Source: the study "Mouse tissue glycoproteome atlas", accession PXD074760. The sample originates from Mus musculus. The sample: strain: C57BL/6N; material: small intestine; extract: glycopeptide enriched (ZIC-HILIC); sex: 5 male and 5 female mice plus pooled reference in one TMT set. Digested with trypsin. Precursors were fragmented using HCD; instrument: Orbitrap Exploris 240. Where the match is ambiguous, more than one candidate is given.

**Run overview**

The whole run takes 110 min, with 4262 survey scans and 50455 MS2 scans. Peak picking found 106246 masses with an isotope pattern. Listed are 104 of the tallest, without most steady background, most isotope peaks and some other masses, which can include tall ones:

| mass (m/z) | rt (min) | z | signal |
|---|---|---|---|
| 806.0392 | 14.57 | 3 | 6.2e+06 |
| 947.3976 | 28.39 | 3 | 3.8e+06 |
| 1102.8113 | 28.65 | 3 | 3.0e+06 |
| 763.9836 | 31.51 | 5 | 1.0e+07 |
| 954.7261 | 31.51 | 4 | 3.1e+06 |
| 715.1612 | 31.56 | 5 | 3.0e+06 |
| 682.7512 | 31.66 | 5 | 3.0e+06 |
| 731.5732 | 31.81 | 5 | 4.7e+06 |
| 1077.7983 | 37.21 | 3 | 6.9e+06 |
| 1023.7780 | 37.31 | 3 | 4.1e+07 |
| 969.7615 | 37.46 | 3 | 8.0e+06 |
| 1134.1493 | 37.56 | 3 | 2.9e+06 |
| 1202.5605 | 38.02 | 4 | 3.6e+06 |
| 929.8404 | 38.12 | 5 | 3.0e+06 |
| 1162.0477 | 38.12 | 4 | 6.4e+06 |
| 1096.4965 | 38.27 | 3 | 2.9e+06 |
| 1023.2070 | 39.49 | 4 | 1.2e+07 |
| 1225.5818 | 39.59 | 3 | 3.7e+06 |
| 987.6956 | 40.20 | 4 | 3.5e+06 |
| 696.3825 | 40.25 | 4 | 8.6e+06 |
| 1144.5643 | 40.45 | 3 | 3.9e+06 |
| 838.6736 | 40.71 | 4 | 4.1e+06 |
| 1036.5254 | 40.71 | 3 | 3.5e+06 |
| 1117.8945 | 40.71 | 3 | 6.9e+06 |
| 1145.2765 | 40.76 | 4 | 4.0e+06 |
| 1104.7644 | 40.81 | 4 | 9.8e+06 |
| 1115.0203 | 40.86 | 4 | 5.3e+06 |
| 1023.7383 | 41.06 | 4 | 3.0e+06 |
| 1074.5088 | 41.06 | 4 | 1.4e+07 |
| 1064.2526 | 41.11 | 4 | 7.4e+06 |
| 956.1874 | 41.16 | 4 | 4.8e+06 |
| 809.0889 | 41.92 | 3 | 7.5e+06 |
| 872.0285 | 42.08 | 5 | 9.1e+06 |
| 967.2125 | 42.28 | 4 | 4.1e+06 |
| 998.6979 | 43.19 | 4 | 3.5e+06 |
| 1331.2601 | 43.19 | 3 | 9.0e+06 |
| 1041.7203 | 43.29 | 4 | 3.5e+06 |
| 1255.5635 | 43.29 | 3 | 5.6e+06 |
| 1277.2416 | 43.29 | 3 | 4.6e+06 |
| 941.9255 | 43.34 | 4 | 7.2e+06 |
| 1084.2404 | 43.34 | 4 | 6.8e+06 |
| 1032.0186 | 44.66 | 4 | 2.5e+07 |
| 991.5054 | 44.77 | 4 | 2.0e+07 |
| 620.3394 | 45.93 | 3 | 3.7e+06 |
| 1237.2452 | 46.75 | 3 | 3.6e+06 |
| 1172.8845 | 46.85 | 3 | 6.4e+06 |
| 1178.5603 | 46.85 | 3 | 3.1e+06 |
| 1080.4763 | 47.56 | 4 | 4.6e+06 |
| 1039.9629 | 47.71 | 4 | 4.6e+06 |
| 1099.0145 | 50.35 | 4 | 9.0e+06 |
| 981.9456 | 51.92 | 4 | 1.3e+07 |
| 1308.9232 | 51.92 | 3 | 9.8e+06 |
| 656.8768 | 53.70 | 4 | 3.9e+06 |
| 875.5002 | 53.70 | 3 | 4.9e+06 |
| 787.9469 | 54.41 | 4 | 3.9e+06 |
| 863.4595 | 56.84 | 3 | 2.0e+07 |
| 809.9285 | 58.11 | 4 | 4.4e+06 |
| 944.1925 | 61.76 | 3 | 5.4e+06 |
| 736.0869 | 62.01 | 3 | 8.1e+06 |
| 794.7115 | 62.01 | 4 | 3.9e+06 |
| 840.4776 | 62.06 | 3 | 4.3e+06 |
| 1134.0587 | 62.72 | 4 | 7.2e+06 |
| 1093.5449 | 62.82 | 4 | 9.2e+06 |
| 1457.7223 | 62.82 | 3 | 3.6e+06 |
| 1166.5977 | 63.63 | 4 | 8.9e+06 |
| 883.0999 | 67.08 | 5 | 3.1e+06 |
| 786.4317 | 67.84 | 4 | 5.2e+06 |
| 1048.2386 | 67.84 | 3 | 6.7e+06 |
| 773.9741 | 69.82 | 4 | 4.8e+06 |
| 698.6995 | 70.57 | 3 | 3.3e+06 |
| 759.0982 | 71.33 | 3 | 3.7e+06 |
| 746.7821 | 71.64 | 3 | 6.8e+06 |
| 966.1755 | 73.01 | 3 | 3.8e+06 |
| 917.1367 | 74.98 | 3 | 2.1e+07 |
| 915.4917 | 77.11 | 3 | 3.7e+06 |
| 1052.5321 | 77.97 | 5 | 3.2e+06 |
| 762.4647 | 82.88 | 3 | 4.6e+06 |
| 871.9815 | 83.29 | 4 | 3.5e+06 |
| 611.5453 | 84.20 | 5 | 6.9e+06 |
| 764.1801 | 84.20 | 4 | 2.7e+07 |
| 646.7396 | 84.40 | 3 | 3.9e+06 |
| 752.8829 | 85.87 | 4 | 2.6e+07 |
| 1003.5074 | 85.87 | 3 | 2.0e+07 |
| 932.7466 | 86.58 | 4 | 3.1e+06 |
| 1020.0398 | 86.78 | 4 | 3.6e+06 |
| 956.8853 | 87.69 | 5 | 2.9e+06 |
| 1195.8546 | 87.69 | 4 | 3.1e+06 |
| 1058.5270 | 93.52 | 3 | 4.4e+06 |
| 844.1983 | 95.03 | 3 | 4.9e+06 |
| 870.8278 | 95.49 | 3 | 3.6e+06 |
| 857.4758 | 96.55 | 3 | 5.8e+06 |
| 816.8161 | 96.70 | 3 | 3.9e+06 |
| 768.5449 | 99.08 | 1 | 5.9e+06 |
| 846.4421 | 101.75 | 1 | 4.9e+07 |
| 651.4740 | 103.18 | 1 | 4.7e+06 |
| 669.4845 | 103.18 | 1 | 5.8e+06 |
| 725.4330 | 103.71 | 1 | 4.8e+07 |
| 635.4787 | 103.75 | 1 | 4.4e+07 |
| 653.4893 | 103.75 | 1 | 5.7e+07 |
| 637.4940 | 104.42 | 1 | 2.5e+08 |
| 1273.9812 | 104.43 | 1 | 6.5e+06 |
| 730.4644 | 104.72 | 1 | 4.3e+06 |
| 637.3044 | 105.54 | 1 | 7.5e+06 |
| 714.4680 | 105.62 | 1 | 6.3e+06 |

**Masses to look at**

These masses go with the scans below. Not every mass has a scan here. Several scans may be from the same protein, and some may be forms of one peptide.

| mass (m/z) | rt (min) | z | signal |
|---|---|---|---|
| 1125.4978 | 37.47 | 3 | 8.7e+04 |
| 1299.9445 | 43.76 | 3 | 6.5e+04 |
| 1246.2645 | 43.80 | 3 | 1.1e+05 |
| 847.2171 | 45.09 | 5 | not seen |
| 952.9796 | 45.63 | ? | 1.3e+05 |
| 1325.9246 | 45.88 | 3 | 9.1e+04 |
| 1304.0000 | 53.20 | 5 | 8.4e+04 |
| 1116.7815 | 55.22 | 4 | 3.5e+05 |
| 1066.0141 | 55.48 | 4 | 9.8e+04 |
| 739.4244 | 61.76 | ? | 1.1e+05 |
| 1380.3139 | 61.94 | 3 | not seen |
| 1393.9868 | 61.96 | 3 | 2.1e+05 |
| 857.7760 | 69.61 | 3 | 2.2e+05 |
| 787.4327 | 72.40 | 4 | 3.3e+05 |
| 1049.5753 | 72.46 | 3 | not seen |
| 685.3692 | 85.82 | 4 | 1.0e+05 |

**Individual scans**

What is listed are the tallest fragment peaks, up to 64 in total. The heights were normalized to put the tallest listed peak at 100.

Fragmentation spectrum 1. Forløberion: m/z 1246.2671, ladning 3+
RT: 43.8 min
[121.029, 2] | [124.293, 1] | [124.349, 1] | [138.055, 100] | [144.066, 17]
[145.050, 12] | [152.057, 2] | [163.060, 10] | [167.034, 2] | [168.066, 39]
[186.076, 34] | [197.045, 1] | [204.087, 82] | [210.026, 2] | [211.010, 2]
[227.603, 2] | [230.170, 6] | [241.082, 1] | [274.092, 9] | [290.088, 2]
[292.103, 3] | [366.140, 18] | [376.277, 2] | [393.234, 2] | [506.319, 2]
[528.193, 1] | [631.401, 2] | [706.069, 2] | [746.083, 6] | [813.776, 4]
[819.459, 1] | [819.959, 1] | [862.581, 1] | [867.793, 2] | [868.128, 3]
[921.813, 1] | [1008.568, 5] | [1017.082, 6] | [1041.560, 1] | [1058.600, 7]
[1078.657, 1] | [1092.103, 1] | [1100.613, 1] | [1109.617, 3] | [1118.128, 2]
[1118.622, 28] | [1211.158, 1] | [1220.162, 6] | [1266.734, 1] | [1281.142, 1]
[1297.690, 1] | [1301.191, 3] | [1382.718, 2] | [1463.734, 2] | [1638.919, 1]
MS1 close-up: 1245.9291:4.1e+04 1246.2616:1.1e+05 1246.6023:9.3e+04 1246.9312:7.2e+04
Sequence: (tmt)-YLNFSTSEK(tmt)EK(tmt) carrying about 1703 Da of N-glycan of unsettled composition, taking the precursor as the M+1 isotope peak (confidence 90%)
Explained peaks:
138.055	HexNAc fragment oxonium
144.066	HexNAc fragment oxonium
168.066	HexNAc-2H2O oxonium
186.076	HexNAc-H2O oxonium
204.087	HexNAc oxonium
230.170	cleaved tag
366.140	HexHexNAc oxonium
376.277	y1
393.234	b1
506.319	b2
528.193	Hex2HexNAc oxonium
746.083	Y1+++
813.776	Y2+++
862.581	y3
867.793	Y3+++
868.128	Y3+++ isotope
921.813	Y4+++
1017.082	Y0++
1078.657	y5
1118.622	Y1++
1220.162	Y2++
1266.734	y7
1301.191	Y3++

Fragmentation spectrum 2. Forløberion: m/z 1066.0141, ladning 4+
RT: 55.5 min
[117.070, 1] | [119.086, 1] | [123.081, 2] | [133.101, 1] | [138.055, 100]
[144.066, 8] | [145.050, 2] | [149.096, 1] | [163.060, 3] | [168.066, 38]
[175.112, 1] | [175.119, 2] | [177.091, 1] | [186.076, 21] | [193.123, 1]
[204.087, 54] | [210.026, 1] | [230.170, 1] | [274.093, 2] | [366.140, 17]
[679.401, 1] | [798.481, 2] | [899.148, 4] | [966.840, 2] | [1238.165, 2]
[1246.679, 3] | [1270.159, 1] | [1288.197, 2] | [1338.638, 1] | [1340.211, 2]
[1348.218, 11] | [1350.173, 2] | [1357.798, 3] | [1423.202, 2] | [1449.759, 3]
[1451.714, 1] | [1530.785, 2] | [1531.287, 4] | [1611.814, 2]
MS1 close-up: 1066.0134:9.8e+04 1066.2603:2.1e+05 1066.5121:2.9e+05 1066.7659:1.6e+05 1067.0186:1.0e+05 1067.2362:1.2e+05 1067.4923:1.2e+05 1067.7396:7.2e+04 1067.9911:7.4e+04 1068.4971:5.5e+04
Sequence: unknown

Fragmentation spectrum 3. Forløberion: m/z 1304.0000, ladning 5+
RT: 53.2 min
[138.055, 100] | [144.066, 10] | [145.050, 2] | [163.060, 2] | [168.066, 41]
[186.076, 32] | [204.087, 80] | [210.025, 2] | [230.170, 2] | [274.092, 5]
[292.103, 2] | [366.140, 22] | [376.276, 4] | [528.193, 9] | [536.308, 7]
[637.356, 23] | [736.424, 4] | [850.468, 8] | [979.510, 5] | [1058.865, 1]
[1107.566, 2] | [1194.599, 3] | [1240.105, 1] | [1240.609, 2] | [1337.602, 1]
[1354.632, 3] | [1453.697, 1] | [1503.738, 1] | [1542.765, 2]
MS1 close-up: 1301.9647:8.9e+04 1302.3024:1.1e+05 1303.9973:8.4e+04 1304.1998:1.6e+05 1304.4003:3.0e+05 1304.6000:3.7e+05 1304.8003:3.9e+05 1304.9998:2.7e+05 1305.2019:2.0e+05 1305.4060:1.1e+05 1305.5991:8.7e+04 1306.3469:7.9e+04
Sequence: no reliable match

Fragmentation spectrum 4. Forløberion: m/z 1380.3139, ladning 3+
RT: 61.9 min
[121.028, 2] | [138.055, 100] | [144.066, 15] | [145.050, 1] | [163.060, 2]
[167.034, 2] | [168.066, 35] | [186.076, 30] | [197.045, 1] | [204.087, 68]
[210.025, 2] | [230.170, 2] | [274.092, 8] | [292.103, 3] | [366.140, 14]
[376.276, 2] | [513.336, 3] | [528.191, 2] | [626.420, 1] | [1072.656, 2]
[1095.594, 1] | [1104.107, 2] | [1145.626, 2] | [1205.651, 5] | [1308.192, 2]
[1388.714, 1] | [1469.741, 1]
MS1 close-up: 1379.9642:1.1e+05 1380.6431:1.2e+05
Sequence: (tmt)-ASGNFSQVDWFLIHK(tmt) plus an N-glycan near 1931 Da; its composition is open, taking the precursor as the M+1 isotope peak (confidence 90%)
Explained peaks:
138.055	HexNAc fragment oxonium
144.066	HexNAc fragment oxonium
168.066	HexNAc-2H2O oxonium
186.076	HexNAc-H2O oxonium
204.087	HexNAc oxonium
230.170	cleaved tag
366.140	HexHexNAc oxonium
376.276	y1
513.336	y2
528.191	Hex2HexNAc oxonium
626.420	y3
1072.656	y6
1104.107	Y0++
1205.651	Y1++

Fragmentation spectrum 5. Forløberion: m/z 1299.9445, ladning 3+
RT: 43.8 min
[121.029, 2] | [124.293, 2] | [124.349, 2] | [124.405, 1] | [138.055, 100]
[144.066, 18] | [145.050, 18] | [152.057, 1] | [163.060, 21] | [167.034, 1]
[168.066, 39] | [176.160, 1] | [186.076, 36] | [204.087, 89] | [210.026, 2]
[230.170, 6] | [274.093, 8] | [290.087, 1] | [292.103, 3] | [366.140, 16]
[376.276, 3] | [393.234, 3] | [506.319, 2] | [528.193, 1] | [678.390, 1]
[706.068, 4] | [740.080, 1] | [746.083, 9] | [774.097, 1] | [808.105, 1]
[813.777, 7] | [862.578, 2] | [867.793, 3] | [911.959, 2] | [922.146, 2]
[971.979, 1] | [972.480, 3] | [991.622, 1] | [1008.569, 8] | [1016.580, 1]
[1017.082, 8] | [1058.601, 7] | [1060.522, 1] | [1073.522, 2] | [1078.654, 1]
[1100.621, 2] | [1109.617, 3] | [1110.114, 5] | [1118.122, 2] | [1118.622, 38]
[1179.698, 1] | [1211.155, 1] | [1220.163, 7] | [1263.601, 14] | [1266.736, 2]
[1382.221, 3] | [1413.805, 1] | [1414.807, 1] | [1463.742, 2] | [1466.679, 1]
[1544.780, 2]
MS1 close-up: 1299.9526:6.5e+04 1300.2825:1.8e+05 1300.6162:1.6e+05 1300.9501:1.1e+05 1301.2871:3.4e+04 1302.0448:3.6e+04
Sequence: (tmt)-YLNFSTSEK(tmt)EK(tmt) with an N-glycan of about 1865 Da, composition not settled (confidence 90%)
Explained peaks:
138.055	HexNAc fragment oxonium
144.066	HexNAc fragment oxonium
168.066	HexNAc-2H2O oxonium
186.076	HexNAc-H2O oxonium
204.087	HexNAc oxonium
230.170	cleaved tag
366.140	HexHexNAc oxonium
376.276	y1
393.234	b1
506.319	b2
528.193	Hex2HexNAc oxonium
678.390	Y0+++
746.083	Y1+++
813.777	Y2+++
862.578	y3
867.793	Y3+++
991.622	y4
1017.082	Y0++
1078.654	y5
1118.622	Y1++
1179.698	y6
1220.163	Y2++
1266.736	y7
1382.221	Y4++
1413.805	y8
1414.807	y8 isotope

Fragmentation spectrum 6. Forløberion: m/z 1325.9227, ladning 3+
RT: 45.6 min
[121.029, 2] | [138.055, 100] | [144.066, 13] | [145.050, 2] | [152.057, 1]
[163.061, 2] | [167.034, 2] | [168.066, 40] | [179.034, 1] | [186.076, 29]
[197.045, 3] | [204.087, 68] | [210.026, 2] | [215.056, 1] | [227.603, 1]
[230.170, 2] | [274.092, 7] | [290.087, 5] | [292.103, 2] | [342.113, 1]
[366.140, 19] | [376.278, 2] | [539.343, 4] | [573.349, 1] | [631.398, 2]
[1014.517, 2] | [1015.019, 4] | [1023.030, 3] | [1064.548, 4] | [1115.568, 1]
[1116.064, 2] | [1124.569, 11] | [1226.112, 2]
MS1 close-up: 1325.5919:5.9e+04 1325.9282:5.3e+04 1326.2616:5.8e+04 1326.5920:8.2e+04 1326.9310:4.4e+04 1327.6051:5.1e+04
Sequence: (tmt)-LTEFTHNSTMDYK(tmt) plus an N-glycan near 1931 Da; its composition is open (confidence 90%)
Explained peaks:
138.055	HexNAc fragment oxonium
144.066	HexNAc fragment oxonium
168.066	HexNAc-2H2O oxonium
186.076	HexNAc-H2O oxonium
204.087	HexNAc oxonium
230.170	cleaved tag
366.140	HexHexNAc oxonium
376.278	y1
539.343	y2
573.349	b3
1023.030	Y0++
1124.569	Y1++
1226.112	Y2++

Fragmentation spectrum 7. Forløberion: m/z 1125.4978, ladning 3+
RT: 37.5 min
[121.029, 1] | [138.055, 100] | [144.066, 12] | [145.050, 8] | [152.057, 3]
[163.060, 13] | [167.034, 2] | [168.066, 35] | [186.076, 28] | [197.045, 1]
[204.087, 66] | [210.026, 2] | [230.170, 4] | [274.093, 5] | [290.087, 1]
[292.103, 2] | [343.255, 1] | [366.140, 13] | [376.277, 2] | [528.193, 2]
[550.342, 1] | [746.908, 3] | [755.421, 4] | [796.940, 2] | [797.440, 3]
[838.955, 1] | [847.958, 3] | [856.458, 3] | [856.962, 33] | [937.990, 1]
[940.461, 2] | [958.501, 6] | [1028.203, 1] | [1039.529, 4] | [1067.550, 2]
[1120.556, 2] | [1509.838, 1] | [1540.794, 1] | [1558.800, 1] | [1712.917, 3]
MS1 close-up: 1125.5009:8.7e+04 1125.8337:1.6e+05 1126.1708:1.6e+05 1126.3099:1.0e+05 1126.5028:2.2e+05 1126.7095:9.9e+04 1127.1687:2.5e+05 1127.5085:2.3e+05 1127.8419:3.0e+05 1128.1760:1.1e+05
Sequence: (tmt)-LNITC(cam)ESSK(tmt), glycosylated (about 1865 Da of glycan, composition uncertain) (confidence 90%)
Explained peaks:
138.055	HexNAc fragment oxonium
144.066	HexNAc fragment oxonium
168.066	HexNAc-2H2O oxonium
186.076	HexNAc-H2O oxonium
204.087	HexNAc oxonium
230.170	cleaved tag
343.255	b1
366.140	HexHexNAc oxonium
376.277	y1
528.193	Hex2HexNAc oxonium
550.342	y3
755.421	Y0++
856.962	Y1++
940.461	y6
958.501	Y2++
1039.529	Y3++
1120.556	Y4++
1509.838	Y0
1712.917	Y1

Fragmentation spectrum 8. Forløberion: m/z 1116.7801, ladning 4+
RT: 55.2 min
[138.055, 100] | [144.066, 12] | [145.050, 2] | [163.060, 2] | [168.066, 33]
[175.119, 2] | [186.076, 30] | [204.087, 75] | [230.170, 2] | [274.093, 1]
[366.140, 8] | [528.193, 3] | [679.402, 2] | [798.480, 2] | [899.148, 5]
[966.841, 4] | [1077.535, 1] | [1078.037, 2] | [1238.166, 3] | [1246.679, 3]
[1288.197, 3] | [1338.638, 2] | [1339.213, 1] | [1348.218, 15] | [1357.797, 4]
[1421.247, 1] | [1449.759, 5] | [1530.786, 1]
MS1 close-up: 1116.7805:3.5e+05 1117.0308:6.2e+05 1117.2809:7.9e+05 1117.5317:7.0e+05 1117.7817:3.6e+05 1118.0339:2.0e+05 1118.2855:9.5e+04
Sequence: not identified

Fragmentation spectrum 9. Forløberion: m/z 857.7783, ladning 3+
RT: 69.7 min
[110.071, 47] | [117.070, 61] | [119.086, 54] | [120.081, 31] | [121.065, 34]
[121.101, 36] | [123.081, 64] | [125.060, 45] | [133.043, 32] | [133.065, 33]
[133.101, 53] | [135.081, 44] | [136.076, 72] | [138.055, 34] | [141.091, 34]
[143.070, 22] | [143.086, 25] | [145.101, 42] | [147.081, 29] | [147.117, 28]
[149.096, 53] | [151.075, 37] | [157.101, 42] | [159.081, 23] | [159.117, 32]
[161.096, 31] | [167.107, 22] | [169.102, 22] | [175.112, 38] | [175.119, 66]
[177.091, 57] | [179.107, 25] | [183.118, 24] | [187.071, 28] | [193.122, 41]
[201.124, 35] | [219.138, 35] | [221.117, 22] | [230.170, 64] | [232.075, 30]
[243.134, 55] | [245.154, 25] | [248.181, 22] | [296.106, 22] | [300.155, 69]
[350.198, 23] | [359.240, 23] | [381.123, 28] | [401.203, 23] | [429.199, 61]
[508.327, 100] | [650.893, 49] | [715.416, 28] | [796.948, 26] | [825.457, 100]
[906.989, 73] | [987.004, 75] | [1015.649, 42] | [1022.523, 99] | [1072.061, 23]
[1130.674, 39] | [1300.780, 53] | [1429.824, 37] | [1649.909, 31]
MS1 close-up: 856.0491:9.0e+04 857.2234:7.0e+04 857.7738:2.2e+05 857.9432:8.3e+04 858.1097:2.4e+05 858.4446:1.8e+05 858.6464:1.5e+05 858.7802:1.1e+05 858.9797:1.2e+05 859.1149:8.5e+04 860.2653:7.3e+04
Sequence: ADIEVAC(cam)YGYEGIDAVK(tmt)EALR (confidence 99%)
Explained peaks:
133.043	immonium C(cam)
136.076	immonium Y
175.119	y1
187.071	b2
230.170	cleaved tag
232.075	internal-AC(cam)
243.134	internal-IE
300.155	b3
359.240	y3
381.123	internal-C(cam)YG
401.203	a4
429.199	b4
508.327	y7++
650.893	y10++
715.416	y11++
796.948	y12++
825.457	y13++
906.989	y14++
987.004	y15++
1015.649	y7
1022.523	y16++
1072.061	y17++
1130.674	y8
1300.780	y10
1429.824	y11
1649.909	y13

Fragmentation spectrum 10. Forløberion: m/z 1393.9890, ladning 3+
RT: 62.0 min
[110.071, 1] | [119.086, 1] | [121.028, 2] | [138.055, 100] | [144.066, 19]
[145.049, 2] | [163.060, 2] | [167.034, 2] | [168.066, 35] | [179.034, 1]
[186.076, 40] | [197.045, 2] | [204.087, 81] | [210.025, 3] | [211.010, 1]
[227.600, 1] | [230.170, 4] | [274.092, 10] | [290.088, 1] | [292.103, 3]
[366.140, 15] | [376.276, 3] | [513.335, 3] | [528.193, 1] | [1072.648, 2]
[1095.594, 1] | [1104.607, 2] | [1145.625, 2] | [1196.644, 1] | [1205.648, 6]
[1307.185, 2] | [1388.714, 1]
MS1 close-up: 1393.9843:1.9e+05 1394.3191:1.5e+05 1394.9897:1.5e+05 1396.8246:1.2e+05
Sequence: (tmt)-ASGNFSQVDWFLIHK(tmt), glycosylated (about 1972 Da of glycan, composition uncertain), taking the precursor as the M+1 isotope peak (confidence 90%)
Explained peaks:
110.071	immonium H
138.055	HexNAc fragment oxonium
144.066	HexNAc fragment oxonium
168.066	HexNAc-2H2O oxonium
186.076	HexNAc-H2O oxonium
204.087	HexNAc oxonium
230.170	cleaved tag
366.140	HexHexNAc oxonium
376.276	y1
513.335	y2
528.193	Hex2HexNAc oxonium
1072.648	y6
1205.648	Y1++
1307.185	Y2++

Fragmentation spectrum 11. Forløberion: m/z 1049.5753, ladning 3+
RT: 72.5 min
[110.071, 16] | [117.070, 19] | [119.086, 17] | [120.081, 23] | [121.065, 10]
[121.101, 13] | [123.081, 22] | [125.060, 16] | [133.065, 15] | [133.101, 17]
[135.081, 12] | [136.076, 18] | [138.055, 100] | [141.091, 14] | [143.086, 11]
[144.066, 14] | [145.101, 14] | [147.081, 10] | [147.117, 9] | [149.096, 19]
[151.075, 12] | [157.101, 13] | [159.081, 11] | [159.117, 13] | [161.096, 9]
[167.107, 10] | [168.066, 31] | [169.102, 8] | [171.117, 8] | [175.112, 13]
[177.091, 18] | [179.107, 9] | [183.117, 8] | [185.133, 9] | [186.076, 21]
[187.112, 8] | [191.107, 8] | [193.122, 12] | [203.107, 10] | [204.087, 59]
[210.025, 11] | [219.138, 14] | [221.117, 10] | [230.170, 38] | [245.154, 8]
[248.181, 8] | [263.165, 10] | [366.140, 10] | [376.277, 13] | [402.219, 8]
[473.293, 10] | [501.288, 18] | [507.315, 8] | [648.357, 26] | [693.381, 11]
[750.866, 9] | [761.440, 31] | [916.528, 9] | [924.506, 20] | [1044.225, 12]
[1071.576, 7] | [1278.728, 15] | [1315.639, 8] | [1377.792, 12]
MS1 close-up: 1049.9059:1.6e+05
Sequence: (tmt)-DGVFLYFEDNAGVIVNNK(tmt)GEMK(tmt) (confidence 99%)
Explained peaks:
120.081	immonium F
136.076	immonium Y
230.170	cleaved tag
376.277	y1
402.219	b2
473.293	a3
501.288	b3
507.315	y2
648.357	b4
693.381	y4
761.440	b5
916.528	y13++
924.506	b6
1071.576	b7
1278.728	y7
1315.639	b9
1377.792	y8

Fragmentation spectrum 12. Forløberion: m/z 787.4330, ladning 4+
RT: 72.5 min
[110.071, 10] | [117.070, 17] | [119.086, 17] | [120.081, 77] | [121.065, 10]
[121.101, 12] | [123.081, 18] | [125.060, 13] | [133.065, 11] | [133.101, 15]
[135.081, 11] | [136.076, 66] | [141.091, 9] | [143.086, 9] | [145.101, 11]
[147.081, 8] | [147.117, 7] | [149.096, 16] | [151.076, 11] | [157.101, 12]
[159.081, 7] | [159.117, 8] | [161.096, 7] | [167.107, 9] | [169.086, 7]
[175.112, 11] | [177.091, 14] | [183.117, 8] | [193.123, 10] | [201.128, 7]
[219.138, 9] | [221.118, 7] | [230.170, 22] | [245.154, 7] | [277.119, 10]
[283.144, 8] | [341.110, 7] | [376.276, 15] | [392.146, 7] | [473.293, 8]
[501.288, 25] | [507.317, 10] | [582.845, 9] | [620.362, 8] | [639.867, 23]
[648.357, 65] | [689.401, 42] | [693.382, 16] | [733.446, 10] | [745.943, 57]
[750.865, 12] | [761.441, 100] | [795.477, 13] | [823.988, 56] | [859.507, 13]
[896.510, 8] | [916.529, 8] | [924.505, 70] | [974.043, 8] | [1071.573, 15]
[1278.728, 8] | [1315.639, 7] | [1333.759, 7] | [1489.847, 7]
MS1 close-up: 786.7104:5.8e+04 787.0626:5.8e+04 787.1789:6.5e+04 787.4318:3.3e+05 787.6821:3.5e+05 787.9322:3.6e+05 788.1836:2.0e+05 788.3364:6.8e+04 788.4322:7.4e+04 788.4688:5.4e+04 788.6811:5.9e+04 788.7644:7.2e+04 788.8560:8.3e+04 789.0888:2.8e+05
The same neutral mass as scan 11, at another charge and at about the same time. Shared peaks include that scan's b6, b7, b9, y1, y2, y4, y7 and y13++.
Sequence: (tmt)-DGVFLYFEDNAGVIVNNK(tmt)GEMK(tmt) (confidence 99%)
Explained peaks:
120.081	immonium F
136.076	immonium Y
230.170	cleaved tag
277.119	internal-FE
376.276	y1
392.146	internal-FED
473.293	a3
501.288	b3
507.317	y2
582.845	y6++
620.362	a4
639.867	y7++
648.357	b4
689.401	y8++
693.382	y4
733.446	a5
745.943	y9++
761.441	b5
795.477	y10++
823.988	y11++
859.507	y12++
896.510	a6
916.529	y13++
924.505	b6
974.043	y14++
1071.573	b7
1278.728	y7
1315.639	b9

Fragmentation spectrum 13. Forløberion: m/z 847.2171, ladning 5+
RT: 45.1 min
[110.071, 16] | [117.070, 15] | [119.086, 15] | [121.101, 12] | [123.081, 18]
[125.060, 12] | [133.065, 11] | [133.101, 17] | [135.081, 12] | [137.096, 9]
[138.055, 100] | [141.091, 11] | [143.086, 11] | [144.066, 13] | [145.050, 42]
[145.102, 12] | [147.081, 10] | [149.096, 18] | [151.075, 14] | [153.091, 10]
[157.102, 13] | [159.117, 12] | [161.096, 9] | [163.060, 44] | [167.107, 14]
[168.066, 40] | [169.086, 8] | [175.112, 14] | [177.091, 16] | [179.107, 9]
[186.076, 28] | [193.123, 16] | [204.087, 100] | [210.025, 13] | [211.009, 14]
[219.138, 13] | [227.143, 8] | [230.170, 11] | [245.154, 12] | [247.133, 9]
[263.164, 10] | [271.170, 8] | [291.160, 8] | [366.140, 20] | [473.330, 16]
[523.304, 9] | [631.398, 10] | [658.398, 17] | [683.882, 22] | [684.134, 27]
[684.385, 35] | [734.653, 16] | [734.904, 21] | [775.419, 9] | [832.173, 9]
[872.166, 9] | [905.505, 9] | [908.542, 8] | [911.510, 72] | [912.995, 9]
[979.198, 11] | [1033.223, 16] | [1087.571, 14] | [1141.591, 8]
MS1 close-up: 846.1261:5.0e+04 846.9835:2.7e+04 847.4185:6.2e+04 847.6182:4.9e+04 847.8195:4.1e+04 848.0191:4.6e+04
Sequence: (tmt)-SLLDHLHVGVGRDNVSQPK(tmt), glycosylated (about 1703 Da of glycan, composition uncertain) (confidence 90%)
Explained peaks:
110.071	immonium H
138.055	HexNAc fragment oxonium
144.066	HexNAc fragment oxonium
168.066	HexNAc-2H2O oxonium
186.076	HexNAc-H2O oxonium
204.087	HexNAc oxonium
230.170	cleaved tag
366.140	HexHexNAc oxonium
473.330	y2
523.304	b7++
658.398	b4
683.882	Y1++++
684.134	Y1++++ isotope
684.385	y11-H2O++
734.653	Y2++++
734.904	Y2++++ isotope
908.542	b6
911.510	Y1+++
912.995	b15-NH3++
979.198	Y2+++
1033.223	Y3+++

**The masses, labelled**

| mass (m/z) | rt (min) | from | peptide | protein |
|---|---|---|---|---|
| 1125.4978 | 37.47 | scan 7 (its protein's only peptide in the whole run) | (tmt)-LNITC(cam)ESSK(tmt), glycosylated (about 1865 Da of glycan, composition uncertain) | Ano6 (rests on one peptide) |
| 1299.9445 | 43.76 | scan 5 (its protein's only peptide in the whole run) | (tmt)-YLNFSTSEK(tmt)EK(tmt) with an N-glycan of about 1865 Da, composition not settled | Itgax (rests on one peptide) |
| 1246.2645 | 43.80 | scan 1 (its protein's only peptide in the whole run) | (tmt)-YLNFSTSEK(tmt)EK(tmt), glycosylated (about 1703 Da of glycan, composition uncertain), taking the precursor as the M+1 isotope peak | Itgax (rests on one peptide) |
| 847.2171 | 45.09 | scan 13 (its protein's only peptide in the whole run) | (tmt)-SLLDHLHVGVGRDNVSQPK(tmt), glycosylated (about 1703 Da of glycan, composition uncertain) | Slc39a14 (rests on one peptide) |
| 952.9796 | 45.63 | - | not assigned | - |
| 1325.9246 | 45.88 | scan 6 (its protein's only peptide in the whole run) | (tmt)-LTEFTHNSTMDYK(tmt) with an N-glycan of about 1931 Da, composition not settled | Cfh (rests on one peptide) |
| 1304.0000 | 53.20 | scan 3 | not assigned | - |
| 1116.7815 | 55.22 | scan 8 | not assigned | - |
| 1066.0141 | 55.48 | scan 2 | not assigned | - |
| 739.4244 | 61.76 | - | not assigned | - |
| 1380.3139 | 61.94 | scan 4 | (tmt)-ASGNFSQVDWFLIHK(tmt) with an N-glycan of about 1931 Da, composition not settled, taking the precursor as the M+1 isotope peak | Mcam |
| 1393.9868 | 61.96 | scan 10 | (tmt)-ASGNFSQVDWFLIHK(tmt) plus an N-glycan near 1972 Da; its composition is open, taking the precursor as the M+1 isotope peak | Mcam |
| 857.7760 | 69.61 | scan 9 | ADIEVAC(cam)YGYEGIDAVK(tmt)EALR | Eif2s1 |
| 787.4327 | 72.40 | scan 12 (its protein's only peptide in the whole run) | (tmt)-DGVFLYFEDNAGVIVNNK(tmt)GEMK(tmt) | Rpl23 (rests on one peptide) |
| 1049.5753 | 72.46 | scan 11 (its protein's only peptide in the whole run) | (tmt)-DGVFLYFEDNAGVIVNNK(tmt)GEMK(tmt) | Rpl23 (rests on one peptide) |
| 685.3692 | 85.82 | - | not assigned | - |